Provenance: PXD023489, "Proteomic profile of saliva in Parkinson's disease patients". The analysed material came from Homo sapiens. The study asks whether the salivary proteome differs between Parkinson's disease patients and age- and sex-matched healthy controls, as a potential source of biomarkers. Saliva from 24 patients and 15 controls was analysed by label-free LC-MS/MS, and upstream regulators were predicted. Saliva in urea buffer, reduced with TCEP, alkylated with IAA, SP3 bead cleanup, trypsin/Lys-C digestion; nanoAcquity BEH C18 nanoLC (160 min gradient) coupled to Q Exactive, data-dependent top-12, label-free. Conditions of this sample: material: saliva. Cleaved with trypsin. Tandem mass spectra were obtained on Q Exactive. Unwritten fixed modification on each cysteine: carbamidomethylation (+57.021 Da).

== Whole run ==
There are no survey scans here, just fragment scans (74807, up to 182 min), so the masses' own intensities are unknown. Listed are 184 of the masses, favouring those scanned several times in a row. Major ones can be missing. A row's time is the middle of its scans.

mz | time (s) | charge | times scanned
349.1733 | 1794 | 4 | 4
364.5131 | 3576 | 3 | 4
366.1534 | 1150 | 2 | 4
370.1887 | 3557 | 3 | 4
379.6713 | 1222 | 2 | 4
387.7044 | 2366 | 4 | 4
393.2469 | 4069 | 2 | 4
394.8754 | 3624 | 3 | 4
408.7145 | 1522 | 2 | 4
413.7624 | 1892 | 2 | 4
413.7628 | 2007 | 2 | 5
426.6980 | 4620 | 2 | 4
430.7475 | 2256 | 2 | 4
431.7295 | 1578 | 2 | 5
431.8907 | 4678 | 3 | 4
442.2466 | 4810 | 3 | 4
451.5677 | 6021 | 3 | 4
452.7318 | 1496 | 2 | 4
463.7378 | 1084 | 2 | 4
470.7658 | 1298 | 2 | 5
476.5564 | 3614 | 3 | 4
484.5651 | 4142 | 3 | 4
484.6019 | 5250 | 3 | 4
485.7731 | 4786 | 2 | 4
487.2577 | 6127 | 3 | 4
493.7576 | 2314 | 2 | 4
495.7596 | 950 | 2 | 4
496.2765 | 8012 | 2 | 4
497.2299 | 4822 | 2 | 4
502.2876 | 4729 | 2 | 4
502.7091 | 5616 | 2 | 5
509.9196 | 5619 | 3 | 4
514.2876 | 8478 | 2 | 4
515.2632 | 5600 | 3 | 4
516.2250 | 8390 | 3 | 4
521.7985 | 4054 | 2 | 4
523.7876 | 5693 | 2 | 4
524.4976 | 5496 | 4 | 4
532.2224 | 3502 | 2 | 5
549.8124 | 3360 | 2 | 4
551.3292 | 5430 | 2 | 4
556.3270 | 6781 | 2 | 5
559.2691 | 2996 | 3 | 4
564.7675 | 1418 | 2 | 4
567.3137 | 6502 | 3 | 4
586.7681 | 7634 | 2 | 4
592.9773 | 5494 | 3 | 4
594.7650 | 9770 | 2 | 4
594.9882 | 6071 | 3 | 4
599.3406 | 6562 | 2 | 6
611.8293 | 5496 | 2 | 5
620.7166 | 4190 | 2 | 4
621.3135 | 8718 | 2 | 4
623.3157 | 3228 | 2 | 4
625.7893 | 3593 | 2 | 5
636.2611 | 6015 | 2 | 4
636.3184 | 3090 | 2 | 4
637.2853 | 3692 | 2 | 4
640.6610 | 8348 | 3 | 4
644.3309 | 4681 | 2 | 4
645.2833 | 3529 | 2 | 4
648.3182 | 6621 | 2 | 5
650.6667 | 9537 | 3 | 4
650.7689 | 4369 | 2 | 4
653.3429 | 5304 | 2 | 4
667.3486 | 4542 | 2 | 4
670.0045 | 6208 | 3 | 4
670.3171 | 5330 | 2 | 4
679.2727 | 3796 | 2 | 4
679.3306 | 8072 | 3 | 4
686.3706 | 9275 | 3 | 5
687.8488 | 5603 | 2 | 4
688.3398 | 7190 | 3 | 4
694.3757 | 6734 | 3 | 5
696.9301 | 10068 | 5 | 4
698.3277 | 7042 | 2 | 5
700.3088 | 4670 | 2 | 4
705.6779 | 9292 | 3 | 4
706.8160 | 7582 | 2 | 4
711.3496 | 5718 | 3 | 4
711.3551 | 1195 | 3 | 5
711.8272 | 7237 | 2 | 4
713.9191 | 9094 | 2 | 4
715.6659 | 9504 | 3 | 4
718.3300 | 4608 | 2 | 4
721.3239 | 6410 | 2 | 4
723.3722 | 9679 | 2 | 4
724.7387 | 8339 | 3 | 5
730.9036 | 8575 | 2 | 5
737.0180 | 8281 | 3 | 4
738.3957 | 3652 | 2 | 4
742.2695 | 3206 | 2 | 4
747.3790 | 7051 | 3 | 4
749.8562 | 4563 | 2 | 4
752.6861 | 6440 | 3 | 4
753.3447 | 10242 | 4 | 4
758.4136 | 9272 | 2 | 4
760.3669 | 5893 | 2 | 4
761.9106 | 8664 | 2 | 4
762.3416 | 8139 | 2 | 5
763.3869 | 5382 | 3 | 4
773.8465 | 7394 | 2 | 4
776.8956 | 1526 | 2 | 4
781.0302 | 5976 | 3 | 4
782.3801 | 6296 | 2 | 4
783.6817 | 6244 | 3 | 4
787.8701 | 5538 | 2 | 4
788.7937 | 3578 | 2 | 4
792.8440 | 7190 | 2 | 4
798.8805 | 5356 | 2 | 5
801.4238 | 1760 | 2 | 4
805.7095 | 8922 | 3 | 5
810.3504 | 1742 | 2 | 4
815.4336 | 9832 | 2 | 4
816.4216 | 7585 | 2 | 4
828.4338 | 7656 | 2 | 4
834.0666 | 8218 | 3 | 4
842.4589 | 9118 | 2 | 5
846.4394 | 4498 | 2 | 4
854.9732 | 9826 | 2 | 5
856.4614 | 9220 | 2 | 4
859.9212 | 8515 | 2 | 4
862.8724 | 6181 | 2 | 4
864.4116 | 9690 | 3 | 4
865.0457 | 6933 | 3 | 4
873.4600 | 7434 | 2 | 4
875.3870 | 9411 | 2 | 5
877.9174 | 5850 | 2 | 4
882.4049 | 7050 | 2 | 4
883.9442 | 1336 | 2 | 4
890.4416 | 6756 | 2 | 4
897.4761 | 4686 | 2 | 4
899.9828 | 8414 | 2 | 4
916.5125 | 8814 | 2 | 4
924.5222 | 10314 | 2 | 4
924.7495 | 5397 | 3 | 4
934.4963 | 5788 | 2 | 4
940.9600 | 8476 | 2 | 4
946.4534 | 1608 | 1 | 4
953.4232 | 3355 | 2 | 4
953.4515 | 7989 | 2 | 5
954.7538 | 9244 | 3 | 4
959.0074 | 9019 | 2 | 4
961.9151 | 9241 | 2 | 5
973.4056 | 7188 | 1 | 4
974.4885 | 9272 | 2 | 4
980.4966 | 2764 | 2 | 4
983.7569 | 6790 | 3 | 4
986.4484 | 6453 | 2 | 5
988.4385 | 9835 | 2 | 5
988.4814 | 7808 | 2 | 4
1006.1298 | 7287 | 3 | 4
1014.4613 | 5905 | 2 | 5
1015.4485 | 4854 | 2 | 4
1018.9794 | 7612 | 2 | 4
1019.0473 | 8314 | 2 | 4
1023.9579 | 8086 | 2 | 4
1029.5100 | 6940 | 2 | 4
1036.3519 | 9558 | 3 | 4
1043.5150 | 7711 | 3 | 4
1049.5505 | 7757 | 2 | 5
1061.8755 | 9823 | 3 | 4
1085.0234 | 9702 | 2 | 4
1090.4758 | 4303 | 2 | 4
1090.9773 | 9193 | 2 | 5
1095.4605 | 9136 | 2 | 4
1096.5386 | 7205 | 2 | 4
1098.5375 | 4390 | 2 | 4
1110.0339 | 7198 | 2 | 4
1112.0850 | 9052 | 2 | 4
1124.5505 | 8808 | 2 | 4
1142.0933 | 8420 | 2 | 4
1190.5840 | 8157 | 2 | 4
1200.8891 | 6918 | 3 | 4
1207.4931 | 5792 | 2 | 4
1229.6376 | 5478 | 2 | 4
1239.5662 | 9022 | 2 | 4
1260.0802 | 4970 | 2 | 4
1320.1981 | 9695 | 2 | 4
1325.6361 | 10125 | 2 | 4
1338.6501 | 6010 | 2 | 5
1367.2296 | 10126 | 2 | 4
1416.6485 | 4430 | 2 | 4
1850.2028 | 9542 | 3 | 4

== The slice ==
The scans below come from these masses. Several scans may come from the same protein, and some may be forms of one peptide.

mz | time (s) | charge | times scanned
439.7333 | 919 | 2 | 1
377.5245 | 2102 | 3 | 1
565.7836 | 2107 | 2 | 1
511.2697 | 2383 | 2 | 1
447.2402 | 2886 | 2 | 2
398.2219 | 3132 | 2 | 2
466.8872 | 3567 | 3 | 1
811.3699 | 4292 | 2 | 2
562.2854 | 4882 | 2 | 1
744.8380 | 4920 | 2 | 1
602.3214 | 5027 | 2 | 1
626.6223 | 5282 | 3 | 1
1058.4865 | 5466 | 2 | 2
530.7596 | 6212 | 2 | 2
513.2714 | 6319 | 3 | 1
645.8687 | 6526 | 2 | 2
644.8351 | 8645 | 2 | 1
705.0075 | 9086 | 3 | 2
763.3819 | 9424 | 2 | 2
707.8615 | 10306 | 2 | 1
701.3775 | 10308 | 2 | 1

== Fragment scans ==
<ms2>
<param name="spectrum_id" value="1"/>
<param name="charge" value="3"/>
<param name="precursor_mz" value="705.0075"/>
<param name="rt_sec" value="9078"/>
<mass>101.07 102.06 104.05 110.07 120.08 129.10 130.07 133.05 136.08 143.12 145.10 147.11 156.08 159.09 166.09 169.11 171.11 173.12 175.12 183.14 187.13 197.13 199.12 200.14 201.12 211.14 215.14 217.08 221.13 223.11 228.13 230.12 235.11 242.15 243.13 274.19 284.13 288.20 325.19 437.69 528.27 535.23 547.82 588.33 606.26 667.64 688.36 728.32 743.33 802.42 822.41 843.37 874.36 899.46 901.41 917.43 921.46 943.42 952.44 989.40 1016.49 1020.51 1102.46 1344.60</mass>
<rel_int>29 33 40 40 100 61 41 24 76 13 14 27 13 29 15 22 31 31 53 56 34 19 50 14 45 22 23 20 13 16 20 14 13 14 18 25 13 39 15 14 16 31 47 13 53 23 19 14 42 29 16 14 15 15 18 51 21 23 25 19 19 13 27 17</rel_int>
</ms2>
Identified fragments: Q immonium at 101.07, E immonium at 102.06, M immonium at 104.05, H immonium at 110.07, y1 at 175.12, b2 at 211.14, y7^2 at 437.69, b5 at 528.27, y4 at 535.23, y5 at 606.26, y12-NH3^2 at 728.32, y6 at 743.33, y7 at 874.36, y15^2 at 901.41, y16-NH3^2 at 943.42, y8 at 989.40, y9 at 1102.46, y11 at 1344.60
Suggested sequence: LPTDTLQELLDMHAACER
Estimated probability: 99%
Alternatives: n/a
Protein: Guanylate-binding protein 6 (GBP6, Q6ZN66)

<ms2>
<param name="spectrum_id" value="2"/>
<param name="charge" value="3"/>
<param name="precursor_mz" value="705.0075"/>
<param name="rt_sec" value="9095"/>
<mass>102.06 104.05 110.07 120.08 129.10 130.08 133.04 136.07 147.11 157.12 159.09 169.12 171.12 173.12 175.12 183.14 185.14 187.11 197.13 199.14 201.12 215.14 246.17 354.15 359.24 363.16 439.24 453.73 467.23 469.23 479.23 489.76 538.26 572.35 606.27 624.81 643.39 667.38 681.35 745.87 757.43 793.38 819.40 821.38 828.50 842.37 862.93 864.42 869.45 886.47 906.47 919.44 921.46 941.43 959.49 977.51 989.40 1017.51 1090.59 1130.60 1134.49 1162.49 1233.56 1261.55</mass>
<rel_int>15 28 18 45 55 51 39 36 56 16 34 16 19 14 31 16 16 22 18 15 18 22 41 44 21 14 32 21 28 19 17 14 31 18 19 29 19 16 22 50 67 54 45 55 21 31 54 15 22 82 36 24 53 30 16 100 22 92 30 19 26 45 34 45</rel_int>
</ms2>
Same precursor as scan 1 and at about the same time. The peaks in common include that scan's y1, y5 and y8.
Identified fragments: E immonium at 102.06, M immonium at 104.05, H immonium at 110.07, C(cam) immonium at 133.04, y1 at 175.12, y6-H2O^2 at 363.16, y5 at 606.27, b13-NH3^2 at 745.87, y13^2 at 793.38, y8 at 989.40
Suggested sequence: LPTDTLQELLDMHAACER
Estimated probability: 60%
Alternatives: anything else - 40%
Protein: Guanylate-binding protein 6 (GBP6, Q6ZN66), if the peptide is right

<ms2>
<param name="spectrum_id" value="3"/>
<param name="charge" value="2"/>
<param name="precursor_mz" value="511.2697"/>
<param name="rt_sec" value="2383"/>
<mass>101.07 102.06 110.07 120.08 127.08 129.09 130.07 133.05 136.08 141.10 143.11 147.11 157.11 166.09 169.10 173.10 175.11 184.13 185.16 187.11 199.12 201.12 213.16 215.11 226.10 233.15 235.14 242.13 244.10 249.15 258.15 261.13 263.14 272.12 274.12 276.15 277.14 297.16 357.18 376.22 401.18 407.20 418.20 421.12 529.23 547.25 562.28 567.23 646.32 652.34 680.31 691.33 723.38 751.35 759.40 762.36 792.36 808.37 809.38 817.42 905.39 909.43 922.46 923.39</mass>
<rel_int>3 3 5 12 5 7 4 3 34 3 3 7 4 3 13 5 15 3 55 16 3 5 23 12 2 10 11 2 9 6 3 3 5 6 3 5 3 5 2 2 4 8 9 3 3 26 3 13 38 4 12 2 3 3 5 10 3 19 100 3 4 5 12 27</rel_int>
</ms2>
Identified fragments: E immonium at 102.06, Y immonium at 136.08, a2 at 185.16, b2 at 213.16, int YV-CO at 235.14, int YV at 263.14, b3 at 376.22, y3-NH3 at 401.18, y3 at 418.20, y4-H2O at 529.23, y4 at 547.25, y5 at 646.32, y6-NH3 at 792.36, y6 at 809.38, y7 at 922.46
Suggested sequence: VLYVENER
Estimated probability: 99%
Alternatives: n/a
Protein: Glucose-6-phosphate 1-dehydrogenase (G6PD, P11413)

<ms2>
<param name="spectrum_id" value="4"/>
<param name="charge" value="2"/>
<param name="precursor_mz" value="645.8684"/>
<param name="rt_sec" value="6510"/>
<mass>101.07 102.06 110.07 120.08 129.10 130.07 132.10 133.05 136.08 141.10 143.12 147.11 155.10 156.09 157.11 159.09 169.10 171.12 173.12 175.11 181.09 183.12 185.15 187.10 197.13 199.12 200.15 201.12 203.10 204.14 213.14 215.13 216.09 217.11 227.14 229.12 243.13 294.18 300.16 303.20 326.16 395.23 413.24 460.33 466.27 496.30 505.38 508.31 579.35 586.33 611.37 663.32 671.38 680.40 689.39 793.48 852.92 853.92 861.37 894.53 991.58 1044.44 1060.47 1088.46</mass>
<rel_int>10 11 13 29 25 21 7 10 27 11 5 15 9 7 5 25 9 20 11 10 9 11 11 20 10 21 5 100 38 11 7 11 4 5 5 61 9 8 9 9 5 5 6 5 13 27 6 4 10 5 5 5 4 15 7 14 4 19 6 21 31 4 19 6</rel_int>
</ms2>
Identified fragments: Y immonium at 136.08, a2 at 201.12, b2 at 229.12, b3 at 300.16, y3 at 303.20, int PTLT at 413.24, y4 at 466.27, y9^2 at 496.30, y5 at 579.35, y6 at 680.40, int PTLTLY at 689.39, y7 at 793.48, y8 at 894.53, y9 at 991.58
Suggested sequence: DIAPTLTLYVGK
Estimated probability: 99%
Alternatives: n/a
Protein: Haptoglobin (HP, P00738) (or a close relative)

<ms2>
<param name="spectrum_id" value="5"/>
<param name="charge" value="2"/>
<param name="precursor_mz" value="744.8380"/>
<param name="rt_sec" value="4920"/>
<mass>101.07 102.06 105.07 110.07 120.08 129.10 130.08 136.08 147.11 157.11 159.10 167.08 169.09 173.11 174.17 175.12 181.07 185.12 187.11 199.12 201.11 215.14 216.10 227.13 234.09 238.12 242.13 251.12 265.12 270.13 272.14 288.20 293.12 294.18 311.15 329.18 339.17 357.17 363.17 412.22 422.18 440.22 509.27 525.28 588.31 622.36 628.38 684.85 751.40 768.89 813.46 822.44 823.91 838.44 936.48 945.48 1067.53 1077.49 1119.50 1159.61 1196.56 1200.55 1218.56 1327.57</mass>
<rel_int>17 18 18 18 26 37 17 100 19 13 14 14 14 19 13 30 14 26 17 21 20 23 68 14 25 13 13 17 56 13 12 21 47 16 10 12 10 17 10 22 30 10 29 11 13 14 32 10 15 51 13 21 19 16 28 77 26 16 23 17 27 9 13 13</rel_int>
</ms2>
Identified fragments: Q immonium at 101.07, E immonium at 102.06, F immonium at 120.08, Y immonium at 136.08, a2 at 265.12, b2 at 293.12, y2 at 294.18, int ISQ at 329.18, int SQF at 363.17, y4 at 509.27, y5 at 622.36, y6 at 751.40, y7 at 822.44, y8 at 936.48, y9 at 1067.53, y10 at 1196.56
Suggested sequence: YEEMNAEISQFK
Estimated probability: 99%
Alternatives: n/a
Protein: Guanylate-binding protein 6 (GBP6, Q6ZN66)

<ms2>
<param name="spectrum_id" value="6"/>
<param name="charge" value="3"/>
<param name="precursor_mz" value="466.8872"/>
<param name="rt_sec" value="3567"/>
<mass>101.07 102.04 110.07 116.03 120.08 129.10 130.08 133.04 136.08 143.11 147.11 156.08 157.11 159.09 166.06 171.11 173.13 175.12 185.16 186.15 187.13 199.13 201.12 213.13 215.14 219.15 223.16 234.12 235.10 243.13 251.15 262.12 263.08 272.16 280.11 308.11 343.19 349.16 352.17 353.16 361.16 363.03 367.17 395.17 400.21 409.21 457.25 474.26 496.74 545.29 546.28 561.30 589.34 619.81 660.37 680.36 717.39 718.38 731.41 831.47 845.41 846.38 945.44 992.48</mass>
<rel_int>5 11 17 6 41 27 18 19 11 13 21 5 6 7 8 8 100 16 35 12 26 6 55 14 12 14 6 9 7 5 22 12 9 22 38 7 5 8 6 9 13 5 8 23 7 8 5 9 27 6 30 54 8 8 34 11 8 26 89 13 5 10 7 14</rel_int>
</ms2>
Identified fragments: F immonium at 120.08, a1 at 133.04, y1 at 147.11, a2 at 280.11, b2 at 308.11, y8^2 at 496.74, y9^2 at 546.28, y10^2 at 619.81, y7 at 845.41, y8 at 992.48
Suggested sequence: CFVFDRPTNDK
Estimated probability: 99%
Alternatives: n/a
Protein: Guanylate-binding protein 6 (GBP6, Q6ZN66) (or a close relative)

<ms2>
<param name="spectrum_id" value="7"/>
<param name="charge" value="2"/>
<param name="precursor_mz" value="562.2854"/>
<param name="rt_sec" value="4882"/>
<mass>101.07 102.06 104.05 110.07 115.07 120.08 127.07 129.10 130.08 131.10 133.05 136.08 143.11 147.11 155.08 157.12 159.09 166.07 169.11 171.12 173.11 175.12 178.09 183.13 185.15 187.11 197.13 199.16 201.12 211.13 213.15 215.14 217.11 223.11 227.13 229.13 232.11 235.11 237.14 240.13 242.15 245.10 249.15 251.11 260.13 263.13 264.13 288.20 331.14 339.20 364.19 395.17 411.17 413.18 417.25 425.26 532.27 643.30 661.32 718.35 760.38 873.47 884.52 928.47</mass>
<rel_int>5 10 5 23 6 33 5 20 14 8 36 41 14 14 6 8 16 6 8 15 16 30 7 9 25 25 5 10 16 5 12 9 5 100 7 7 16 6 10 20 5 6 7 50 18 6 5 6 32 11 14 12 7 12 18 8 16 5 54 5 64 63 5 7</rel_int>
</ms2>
Identified fragments: E immonium at 102.06, Y immonium at 136.08, y1 at 175.12, a2 at 223.11, b2 at 251.11, b3 at 364.19, y3 at 417.25, y4 at 532.27, y5-H2O at 643.30, y5 at 661.32, y6 at 760.38, y7 at 873.47
Suggested sequence: SYLVEDLER
Estimated probability: 99%
Alternatives: n/a
Protein: Apoptosis-associated speck-like protein containing a CARD (PYCARD, Q9ULZ3)

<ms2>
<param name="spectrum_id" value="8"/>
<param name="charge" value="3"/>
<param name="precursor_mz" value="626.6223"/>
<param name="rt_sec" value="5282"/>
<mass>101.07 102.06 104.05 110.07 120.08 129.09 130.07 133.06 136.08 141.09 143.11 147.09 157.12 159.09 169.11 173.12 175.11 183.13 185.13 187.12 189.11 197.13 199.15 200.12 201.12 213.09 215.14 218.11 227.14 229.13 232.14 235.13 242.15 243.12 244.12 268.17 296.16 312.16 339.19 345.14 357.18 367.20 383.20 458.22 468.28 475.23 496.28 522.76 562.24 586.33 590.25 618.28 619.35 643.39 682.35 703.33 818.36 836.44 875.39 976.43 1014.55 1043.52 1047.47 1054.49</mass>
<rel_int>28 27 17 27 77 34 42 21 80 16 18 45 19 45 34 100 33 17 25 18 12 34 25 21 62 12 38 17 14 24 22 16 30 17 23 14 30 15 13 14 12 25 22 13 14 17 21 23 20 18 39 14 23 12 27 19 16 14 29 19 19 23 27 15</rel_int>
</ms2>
Identified fragments: Q immonium at 101.07, a1 at 102.06, M immonium at 104.05, a2 at 215.14, y2 at 232.14, y4 at 475.23, y5 at 590.25, b6-H2O at 682.35, y6 at 703.33, y7 at 818.36, y8 at 875.39, y9 at 976.43, y10 at 1047.47
Suggested sequence: EITENLMATGDLDQDGR
Estimated probability: 99%
Alternatives: n/a
Protein: Plastin-2 (LCP1, P13796)

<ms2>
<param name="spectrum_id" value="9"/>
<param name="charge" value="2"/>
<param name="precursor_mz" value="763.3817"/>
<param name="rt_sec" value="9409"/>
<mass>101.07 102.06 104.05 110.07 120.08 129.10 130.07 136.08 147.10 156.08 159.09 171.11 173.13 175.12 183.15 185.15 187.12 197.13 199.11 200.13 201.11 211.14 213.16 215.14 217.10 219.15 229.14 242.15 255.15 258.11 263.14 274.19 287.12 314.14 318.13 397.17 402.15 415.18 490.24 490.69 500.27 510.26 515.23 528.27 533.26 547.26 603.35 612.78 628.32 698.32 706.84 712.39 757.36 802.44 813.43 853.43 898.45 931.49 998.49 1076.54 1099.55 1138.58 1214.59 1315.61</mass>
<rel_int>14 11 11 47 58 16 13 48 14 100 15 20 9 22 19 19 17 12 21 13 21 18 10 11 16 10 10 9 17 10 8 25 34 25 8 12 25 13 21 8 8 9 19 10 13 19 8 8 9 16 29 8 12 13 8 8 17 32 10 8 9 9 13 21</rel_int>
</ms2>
Relative to scan 1, this peptide measures about 587.25 Da lighter. The peaks in common include that scan's b2 and b5. Moved by the same mass: scan 1's y6 to 156.08 (y1 here), y7 to 287.12 (y2 here), y8 to 402.15 (y3 here), y11 to 757.36 (y6 here).
Identified fragments: Q immonium at 101.07, E immonium at 102.06, M immonium at 104.05, H immonium at 110.07, y1 at 156.08, a2 at 183.15, b2 at 211.14, y2 at 287.12, int PTD at 314.14, int TDT at 318.13, y3 at 402.15, int PTDT at 415.18, a5 at 500.27, b5-H2O at 510.26, y4 at 515.23, b5 at 528.27, y5 at 628.32, y12-NH3^2 at 698.32, y12^2 at 706.84, y6 at 757.36, b8 at 898.45, y9 at 1099.55, y11 at 1315.61
Suggested sequence: LPTDTLQELLDMH
Estimated probability: 99%
Alternatives: n/a
Protein: Guanylate-binding protein 6 (GBP6, Q6ZN66)

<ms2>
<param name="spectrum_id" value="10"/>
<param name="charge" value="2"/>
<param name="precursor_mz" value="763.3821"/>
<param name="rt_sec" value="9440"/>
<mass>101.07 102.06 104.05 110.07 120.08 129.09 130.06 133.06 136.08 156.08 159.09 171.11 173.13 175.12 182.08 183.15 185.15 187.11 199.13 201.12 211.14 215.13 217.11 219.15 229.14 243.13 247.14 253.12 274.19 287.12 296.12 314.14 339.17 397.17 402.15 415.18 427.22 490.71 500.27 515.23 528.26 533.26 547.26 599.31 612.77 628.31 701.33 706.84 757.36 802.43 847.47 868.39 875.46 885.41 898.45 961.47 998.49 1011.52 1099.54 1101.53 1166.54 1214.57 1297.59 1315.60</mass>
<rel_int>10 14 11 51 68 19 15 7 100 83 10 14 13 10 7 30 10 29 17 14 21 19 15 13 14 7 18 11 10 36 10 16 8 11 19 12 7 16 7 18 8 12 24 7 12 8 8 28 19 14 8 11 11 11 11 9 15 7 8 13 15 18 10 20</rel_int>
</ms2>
The same precursor as scan 9. The peaks in common include scan 9's y2, y3, y4, y5, y6, y9, y11 and y12^2.
Identified fragments: Q immonium at 101.07, E immonium at 102.06, M immonium at 104.05, H immonium at 110.07, y1 at 156.08, a2 at 183.15, b2 at 211.14, y2 at 287.12, int PTD-H2O at 296.12, int PTD at 314.14, y3 at 402.15, int PTDT at 415.18, b4 at 427.22, a5 at 500.27, y4 at 515.23, b5 at 528.26, y5 at 628.31, y12^2 at 706.84, y6 at 757.36, y7-NH3 at 868.39, y7 at 885.41, b8 at 898.45, y8 at 998.49, b9 at 1011.52, y9 at 1099.54, y10 at 1214.57, y11-H2O at 1297.59, y11 at 1315.60
Suggested sequence: LPTDTLQELLDMH
Estimated probability: 99%
Alternatives: n/a
Protein: Guanylate-binding protein 6 (GBP6, Q6ZN66)

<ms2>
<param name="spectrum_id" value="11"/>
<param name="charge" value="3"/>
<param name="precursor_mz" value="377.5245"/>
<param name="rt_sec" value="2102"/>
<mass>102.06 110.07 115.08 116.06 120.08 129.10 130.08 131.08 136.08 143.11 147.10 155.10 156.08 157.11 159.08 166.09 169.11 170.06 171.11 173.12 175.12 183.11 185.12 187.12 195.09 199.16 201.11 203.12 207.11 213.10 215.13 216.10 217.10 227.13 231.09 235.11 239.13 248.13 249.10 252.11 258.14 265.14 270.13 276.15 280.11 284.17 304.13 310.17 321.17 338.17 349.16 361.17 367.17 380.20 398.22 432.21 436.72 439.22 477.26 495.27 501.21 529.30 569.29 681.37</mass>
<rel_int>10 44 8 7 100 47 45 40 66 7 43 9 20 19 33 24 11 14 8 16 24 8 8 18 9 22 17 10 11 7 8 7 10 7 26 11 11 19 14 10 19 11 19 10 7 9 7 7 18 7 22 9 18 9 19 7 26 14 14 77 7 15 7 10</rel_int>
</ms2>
Identified fragments: H immonium at 110.07, F immonium at 120.08, a2 at 131.08, b3 at 216.10, y5^2 at 248.13, int GGH at 252.11, y2 at 284.17, int PGGH at 349.16, y4-H2O at 380.20, y4 at 398.22, y5 at 495.27, y7 at 681.37
Suggested sequence: SAGSFSVPGGHK
Estimated probability: 55%
Alternatives: anything else - 45%
Protein: Guanylate-binding protein 6 (GBP6, Q6ZN66), if the peptide is right

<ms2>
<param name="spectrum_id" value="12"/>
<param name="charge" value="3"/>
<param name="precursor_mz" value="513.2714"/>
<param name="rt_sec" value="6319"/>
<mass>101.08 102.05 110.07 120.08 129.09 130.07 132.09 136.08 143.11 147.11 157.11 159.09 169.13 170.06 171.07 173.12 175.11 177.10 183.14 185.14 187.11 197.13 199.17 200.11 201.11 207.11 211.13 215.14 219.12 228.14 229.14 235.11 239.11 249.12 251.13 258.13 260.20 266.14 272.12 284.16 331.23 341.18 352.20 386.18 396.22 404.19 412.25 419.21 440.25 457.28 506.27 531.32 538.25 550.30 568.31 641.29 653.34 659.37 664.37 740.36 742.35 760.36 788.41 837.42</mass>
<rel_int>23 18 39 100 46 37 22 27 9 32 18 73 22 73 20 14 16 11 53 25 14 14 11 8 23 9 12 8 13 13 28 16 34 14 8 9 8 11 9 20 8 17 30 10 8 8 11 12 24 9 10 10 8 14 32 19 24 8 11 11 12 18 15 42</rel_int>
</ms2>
Identified fragments: E immonium at 102.05, H immonium at 110.07, F immonium at 120.08, y2-H2O at 249.12, b3 at 284.16, b4 at 341.18, y3-H2O at 386.18, y3 at 404.19, b5 at 440.25, b6-H2O at 550.30, b6 at 568.31, y6-H2O at 742.35, y6 at 760.36
Suggested sequence: SPVGVQPILNEHTF
Estimated probability: 75%
Alternatives: anything else - 25%
Protein: Haptoglobin (HP, P00738) (or a close relative), if the peptide is right

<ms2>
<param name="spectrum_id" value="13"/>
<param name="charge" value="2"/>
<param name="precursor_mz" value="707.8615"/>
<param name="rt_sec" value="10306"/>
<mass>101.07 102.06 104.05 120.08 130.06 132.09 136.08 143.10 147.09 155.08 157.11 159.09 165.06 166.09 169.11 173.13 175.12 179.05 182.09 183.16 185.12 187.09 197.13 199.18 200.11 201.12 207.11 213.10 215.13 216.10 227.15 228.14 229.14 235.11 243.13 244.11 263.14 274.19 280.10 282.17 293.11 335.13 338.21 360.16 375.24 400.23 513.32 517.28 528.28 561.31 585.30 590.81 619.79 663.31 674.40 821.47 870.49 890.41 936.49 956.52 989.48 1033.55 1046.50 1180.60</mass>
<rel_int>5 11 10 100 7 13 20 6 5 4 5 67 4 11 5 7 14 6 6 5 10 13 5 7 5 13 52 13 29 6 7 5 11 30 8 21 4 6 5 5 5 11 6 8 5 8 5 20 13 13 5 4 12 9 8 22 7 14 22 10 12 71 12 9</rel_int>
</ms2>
Identified fragments: F immonium at 120.08, W immonium at 159.09, y1 at 175.12, a2 at 207.11, b2 at 235.11, y2 at 274.19, int FPD at 360.16, y3 at 375.24, y8^2 at 517.28, y4 at 561.31, y9^2 at 590.81, y5 at 674.40, y6 at 821.47, y7 at 936.49, y8 at 1033.55, y9 at 1180.60
Suggested sequence: SFFPDFLWTVR
Estimated probability: 95%
Alternatives: n/a
Protein: Guanylate-binding protein 6 (GBP6, Q6ZN66) (or a close relative)

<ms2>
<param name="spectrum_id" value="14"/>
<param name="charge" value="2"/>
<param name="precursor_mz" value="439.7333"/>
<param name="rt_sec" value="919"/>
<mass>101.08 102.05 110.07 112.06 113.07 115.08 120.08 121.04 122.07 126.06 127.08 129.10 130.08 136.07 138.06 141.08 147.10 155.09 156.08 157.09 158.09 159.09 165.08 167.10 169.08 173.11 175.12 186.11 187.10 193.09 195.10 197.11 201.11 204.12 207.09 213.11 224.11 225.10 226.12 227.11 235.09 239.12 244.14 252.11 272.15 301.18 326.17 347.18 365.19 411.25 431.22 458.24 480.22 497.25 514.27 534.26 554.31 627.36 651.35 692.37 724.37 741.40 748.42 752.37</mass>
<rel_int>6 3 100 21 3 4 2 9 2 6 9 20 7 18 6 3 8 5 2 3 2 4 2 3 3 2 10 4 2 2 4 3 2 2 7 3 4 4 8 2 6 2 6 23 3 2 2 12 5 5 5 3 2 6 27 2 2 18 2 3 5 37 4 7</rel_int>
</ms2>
Identified fragments: H immonium at 110.07, y1-NH3 at 158.09, y1 at 175.12, a2 at 224.11, int PQ at 226.12, b2 at 252.11, b3-H2O at 347.18, b3 at 365.19, p-NH3^2 at 431.22, y4-NH3 at 497.25, y4 at 514.27, y5 at 627.36, y6-NH3 at 724.37, y6 at 741.40
Suggested sequence: HNLPQNR
Estimated probability: 90%
Alternatives: n/a
Protein: Cell adhesion molecule CEACAM6 (CEACAM6, P40199)

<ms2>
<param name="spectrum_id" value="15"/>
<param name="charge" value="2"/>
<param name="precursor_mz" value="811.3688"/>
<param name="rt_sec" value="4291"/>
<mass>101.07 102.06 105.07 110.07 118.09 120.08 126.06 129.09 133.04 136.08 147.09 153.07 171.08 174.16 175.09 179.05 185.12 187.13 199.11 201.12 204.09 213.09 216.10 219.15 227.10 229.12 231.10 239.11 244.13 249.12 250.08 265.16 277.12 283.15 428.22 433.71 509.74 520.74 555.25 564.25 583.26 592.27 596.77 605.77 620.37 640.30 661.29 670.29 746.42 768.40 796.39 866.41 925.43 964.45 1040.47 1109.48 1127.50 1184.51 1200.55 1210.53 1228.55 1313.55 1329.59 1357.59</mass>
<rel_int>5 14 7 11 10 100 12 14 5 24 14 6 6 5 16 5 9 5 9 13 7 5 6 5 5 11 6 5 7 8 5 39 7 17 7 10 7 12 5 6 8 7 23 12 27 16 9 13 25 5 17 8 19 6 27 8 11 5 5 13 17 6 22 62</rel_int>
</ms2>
Identified fragments: E immonium at 102.06, y1 at 118.09, F immonium at 120.08, int VE-CO at 201.12, int PD at 213.09, int VE at 229.12, int TE at 231.10, a3 at 244.13, y2 at 265.16, int EF at 277.12, b4 at 428.22, b10^2 at 520.74, b11-H2O^2 at 555.25, b11^2 at 564.25, b12-H2O^2 at 605.77, b6 at 640.30, b13-H2O^2 at 670.29, a8 at 768.40, b8 at 796.39, b9 at 925.43, b10 at 1040.47, b11-H2O at 1109.48, b11 at 1127.50, a12 at 1200.55, b12-H2O at 1210.53, b12 at 1228.55, a13 at 1329.59, b13 at 1357.59
Suggested sequence: SSPRPDGVEDSTEFV
Estimated probability: 99%
Alternatives: n/a
Protein: Guanylate-binding protein 6 (GBP6, Q6ZN66)

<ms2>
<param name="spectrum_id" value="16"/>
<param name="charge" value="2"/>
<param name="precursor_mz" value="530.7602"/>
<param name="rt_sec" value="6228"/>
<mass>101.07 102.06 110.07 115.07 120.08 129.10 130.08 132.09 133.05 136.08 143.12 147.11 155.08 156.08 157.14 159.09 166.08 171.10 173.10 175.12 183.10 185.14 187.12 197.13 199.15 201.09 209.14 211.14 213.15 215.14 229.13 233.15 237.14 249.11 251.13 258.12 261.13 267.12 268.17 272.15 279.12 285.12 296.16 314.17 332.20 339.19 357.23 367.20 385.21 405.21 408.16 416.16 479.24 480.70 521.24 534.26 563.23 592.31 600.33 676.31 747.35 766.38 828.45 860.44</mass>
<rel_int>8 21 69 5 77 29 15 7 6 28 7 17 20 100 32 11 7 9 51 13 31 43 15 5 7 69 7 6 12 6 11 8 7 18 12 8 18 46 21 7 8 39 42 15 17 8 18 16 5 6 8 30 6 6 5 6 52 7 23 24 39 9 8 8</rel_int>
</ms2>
Identified fragments: a1 at 102.06, H immonium at 110.07, F immonium at 120.08, y1 at 156.08, a2 at 173.10, int FM at 279.12, y2 at 285.12, b3-H2O at 296.16, b3 at 314.17, int AIF at 332.20, b4-H2O at 367.20, b4 at 385.21, int FME at 408.16, y3 at 416.16, int IFME at 521.24, y4 at 563.23, y5 at 676.31, y6 at 747.35, y7 at 860.44
Suggested sequence: EAIAIFMEH
Estimated probability: 99%
Alternatives: n/a
Protein: Guanylate-binding protein 6 (GBP6, Q6ZN66)

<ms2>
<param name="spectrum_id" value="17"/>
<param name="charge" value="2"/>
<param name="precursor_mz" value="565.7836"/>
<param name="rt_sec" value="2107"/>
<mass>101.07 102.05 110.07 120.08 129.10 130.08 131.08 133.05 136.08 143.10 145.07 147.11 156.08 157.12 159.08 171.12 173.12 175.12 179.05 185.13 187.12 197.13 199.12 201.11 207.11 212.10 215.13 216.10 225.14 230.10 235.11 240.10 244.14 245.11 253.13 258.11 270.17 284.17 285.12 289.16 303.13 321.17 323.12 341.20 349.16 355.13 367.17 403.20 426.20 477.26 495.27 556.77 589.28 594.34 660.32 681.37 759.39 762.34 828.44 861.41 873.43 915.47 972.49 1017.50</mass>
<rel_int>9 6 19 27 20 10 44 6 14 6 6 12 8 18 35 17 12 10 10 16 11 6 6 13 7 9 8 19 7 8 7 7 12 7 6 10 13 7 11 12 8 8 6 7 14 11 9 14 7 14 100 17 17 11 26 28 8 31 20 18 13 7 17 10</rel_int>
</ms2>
Identified fragments: H immonium at 110.07, F immonium at 120.08, a2 at 131.08, b2 at 159.08, b3 at 216.10, y2 at 284.17, b4-H2O at 285.12, y6-NH3^2 at 289.16, b4 at 303.13, int PGGH at 349.16, y5 at 495.27, y6 at 594.34, y7 at 681.37, y8 at 828.44, y9 at 915.47, y10 at 972.49
Suggested sequence: SAGSFSVPGGHK
Estimated probability: 99%
Alternatives: n/a
Protein: Guanylate-binding protein 6 (GBP6, Q6ZN66)

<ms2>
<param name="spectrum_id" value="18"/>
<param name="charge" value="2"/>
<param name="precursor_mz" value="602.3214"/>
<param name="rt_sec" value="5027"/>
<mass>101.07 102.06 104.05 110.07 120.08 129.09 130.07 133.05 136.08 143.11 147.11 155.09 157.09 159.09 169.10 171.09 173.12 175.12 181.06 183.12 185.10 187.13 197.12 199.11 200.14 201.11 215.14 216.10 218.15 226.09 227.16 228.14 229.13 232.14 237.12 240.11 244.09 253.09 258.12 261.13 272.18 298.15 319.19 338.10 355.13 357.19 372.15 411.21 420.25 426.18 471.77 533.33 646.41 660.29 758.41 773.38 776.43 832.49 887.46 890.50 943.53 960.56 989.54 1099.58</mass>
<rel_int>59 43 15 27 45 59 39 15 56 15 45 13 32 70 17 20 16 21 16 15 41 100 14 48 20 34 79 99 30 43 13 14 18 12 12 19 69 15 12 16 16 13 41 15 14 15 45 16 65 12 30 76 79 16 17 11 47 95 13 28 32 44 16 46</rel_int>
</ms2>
Identified fragments: Q immonium at 101.07, E immonium at 102.06, y1 at 147.11, W immonium at 159.09, y2-H2O at 200.14, a2 at 216.10, y2 at 218.15, b2 at 244.09, y3 at 319.19, b3-NH3 at 355.13, b3 at 372.15, y4 at 420.25, y8-H2O^2 at 471.77, y5 at 533.33, y6 at 646.41, y7 at 832.49, y8-NH3 at 943.53, y8 at 960.56
Suggested sequence: NEQWLLTTAK
Estimated probability: 99%
Alternatives: n/a
Protein: Haptoglobin (HP, P00738) (or a close relative)

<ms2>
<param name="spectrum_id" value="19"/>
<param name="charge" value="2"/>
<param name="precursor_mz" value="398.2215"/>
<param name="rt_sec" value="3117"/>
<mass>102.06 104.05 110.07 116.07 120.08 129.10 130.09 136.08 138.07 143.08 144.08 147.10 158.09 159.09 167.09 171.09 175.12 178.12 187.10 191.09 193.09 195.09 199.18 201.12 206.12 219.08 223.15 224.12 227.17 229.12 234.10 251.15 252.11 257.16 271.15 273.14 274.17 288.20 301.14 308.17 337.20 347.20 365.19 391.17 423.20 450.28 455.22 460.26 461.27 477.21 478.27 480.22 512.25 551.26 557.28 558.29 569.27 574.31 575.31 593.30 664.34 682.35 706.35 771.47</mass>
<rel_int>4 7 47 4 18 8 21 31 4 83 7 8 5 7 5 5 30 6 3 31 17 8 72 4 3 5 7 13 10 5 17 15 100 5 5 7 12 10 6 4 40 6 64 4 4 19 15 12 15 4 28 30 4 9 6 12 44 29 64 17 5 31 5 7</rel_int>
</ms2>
Identified fragments: H immonium at 110.07, a2 at 199.18, b2 at 227.17, int GGH at 252.11, int GHL at 308.17, int LGGH at 365.19, int GHLD at 423.20, a5 at 450.28, y4 at 455.22, b5 at 478.27, y5 at 512.25, y6-H2O at 551.26, y6 at 569.27, y7-H2O at 664.34, y7 at 682.35
Suggested sequence: ILGGHLDA
Estimated probability: 98%
Alternatives: n/a
Protein: Haptoglobin (HP, P00738) (or a close relative)

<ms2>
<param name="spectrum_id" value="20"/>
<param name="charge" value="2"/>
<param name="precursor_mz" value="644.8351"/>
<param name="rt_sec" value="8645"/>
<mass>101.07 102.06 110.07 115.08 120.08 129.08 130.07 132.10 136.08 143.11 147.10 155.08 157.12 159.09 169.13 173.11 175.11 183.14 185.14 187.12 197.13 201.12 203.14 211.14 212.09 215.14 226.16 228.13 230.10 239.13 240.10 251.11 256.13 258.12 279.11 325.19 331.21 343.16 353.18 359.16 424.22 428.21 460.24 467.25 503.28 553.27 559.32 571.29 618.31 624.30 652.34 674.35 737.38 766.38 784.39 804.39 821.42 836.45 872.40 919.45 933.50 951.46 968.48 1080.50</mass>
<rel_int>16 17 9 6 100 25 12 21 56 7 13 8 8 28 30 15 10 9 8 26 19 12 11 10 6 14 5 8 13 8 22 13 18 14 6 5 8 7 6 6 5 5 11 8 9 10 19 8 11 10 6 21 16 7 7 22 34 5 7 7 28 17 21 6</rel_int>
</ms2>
Identified fragments: E immonium at 102.06, y1 at 132.10, b2-H2O at 197.13, y2 at 203.14, b2 at 215.14, b8 at 872.40
Suggested sequence: TLDNLADELTAI
Estimated probability: 70%
Alternatives: anything else - 30%
Protein: Guanylate-binding protein 6 (GBP6, Q6ZN66), if the peptide is right

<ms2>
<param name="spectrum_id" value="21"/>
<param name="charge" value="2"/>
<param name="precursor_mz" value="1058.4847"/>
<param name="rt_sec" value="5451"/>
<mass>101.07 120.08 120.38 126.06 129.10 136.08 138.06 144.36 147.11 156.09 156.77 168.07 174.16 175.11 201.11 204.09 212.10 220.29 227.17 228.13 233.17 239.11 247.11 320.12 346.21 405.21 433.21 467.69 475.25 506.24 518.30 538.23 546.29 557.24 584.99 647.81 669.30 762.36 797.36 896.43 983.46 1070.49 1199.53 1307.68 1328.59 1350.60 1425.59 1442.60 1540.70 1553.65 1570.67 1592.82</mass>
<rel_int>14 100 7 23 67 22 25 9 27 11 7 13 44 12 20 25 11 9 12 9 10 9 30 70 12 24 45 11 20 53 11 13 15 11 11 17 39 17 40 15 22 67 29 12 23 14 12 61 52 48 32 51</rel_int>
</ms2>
Identified fragments: Q immonium at 101.07, F immonium at 120.08, y1-H2O at 129.10, Y immonium at 136.08, y1 at 147.11, b3 at 320.12, y3 at 346.21, a4 at 405.21, b4 at 433.21, y4 at 506.24, b5 at 546.29, y5 at 669.30, y6 at 797.36, y7 at 896.43, y8 at 983.46, y9 at 1070.49, y10 at 1199.53, y11 at 1328.59, y12-NH3 at 1425.59, y12 at 1442.60, y13-NH3 at 1553.65, y13 at 1570.67
Suggested sequence: GDFLLQNEESSVQYCQAK
Estimated probability: 99%
Alternatives: n/a
Protein: Guanylate-binding protein 6 (GBP6, Q6ZN66)

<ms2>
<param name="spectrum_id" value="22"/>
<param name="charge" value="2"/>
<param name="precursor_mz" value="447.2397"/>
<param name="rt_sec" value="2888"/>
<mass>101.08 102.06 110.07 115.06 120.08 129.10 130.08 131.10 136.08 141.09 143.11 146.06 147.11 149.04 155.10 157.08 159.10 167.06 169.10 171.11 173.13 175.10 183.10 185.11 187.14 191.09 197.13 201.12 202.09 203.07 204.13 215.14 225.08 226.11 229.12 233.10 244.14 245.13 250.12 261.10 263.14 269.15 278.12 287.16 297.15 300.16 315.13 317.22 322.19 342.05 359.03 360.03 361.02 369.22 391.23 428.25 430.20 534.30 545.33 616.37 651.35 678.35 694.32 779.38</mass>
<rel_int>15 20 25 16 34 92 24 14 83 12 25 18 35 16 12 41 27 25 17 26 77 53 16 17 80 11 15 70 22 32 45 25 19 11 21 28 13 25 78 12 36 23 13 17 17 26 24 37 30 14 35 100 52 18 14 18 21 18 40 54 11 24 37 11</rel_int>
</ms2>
Identified fragments: E immonium at 102.06, Y immonium at 136.08, y2 at 204.13, a2 at 250.12, b2 at 278.12, y3 at 317.22, y4-H2O at 428.25, y5 at 545.33, y6 at 616.37
Suggested sequence: NYAVELGK
Estimated probability: 50%
Alternatives: anything else - 50%
Protein: Plastin-2 (LCP1, P13796) (or a close relative), if the peptide is right

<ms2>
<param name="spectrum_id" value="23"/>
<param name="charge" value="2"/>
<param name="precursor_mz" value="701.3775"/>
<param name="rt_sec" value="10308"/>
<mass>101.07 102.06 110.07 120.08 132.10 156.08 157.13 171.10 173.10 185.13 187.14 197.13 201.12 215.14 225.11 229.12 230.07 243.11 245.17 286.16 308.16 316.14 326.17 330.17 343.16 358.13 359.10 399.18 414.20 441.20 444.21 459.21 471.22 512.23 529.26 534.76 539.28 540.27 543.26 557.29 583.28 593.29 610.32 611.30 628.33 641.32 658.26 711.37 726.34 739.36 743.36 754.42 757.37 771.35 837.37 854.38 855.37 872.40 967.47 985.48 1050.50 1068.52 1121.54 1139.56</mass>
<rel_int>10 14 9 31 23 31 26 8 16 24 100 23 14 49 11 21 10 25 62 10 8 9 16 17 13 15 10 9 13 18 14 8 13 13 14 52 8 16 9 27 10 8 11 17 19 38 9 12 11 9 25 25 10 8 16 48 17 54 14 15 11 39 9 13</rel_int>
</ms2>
Identified fragments: E immonium at 102.06, y1 at 132.10, a2 at 187.14, b2-H2O at 197.13, b2 at 215.14, b3 at 330.17, int LDN at 343.16, int DNLA at 414.20, b4 at 444.21, int DELT at 459.21, b5-H2O at 539.28, b5-NH3 at 540.27, b5 at 557.29, b6-H2O at 610.32, b6-NH3 at 611.30, b6 at 628.33, b7-NH3 at 726.34, b7 at 743.36, b8-H2O at 854.38, b8-NH3 at 855.37, b8 at 872.40, b9-H2O at 967.47, b9 at 985.48, b10-H2O at 1068.52, b11-H2O at 1139.56
Suggested sequence: TLDNLADELTAIL
Estimated probability: 99%
Alternatives: n/a
Protein: Guanylate-binding protein 6 (GBP6, Q6ZN66)

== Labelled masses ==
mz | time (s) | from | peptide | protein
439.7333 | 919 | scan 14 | HNLPQNR | CEACAM6
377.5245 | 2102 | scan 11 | SAGSFSVPGGHK (uncertain) | GBP6, if the peptide is right
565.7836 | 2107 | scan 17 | SAGSFSVPGGHK | GBP6
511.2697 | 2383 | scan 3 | VLYVENER | G6PD
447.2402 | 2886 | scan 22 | NYAVELGK (only a guess) | LCP1 (or a close relative), if the peptide is right
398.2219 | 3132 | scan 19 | ILGGHLDA | HP (or a close relative)
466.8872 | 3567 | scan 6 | CFVFDRPTNDK | GBP6 (or a close relative)
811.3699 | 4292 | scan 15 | SSPRPDGVEDSTEFV | GBP6
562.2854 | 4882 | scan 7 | SYLVEDLER | PYCARD
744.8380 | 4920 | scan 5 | YEEMNAEISQFK | GBP6
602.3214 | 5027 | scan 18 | NEQWLLTTAK | HP (or a close relative)
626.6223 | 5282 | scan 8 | EITENLMATGDLDQDGR | LCP1
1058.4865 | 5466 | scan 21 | GDFLLQNEESSVQYCQAK | GBP6
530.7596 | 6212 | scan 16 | EAIAIFMEH | GBP6
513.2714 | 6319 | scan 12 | SPVGVQPILNEHTF (uncertain) | HP (or a close relative), if the peptide is right
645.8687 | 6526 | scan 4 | DIAPTLTLYVGK | HP (or a close relative)
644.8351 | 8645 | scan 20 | TLDNLADELTAI (uncertain) | GBP6, if the peptide is right
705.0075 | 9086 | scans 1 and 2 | LPTDTLQELLDMHAACER | GBP6
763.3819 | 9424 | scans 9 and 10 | LPTDTLQELLDMH | GBP6
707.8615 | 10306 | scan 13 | SFFPDFLWTVR | GBP6 (or a close relative)
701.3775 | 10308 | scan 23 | TLDNLADELTAIL | GBP6

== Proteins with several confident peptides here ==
- Scans 1, 5, 6, 9, 10, 13, 15, 16, 17, 21 and 23: 10 peptides of Guanylate-binding protein 6 (GBP6, Q6ZN66). These scans cover residues 156-181, 233-243, 344-370, 392-409, 422-433, 568-579 and 596-608 of its 633 residues. 2 of the peptides could also come from a close relative. Scans 2, 11 and 20 may belong here too.
- Scans 4, 18 and 19: 3 peptides of Haptoglobin (HP, P00738). These scans cover residues 162-169, 193-202 and 216-227 of its 406 residues. Each could also come from a close relative. Scan 12 may belong here too.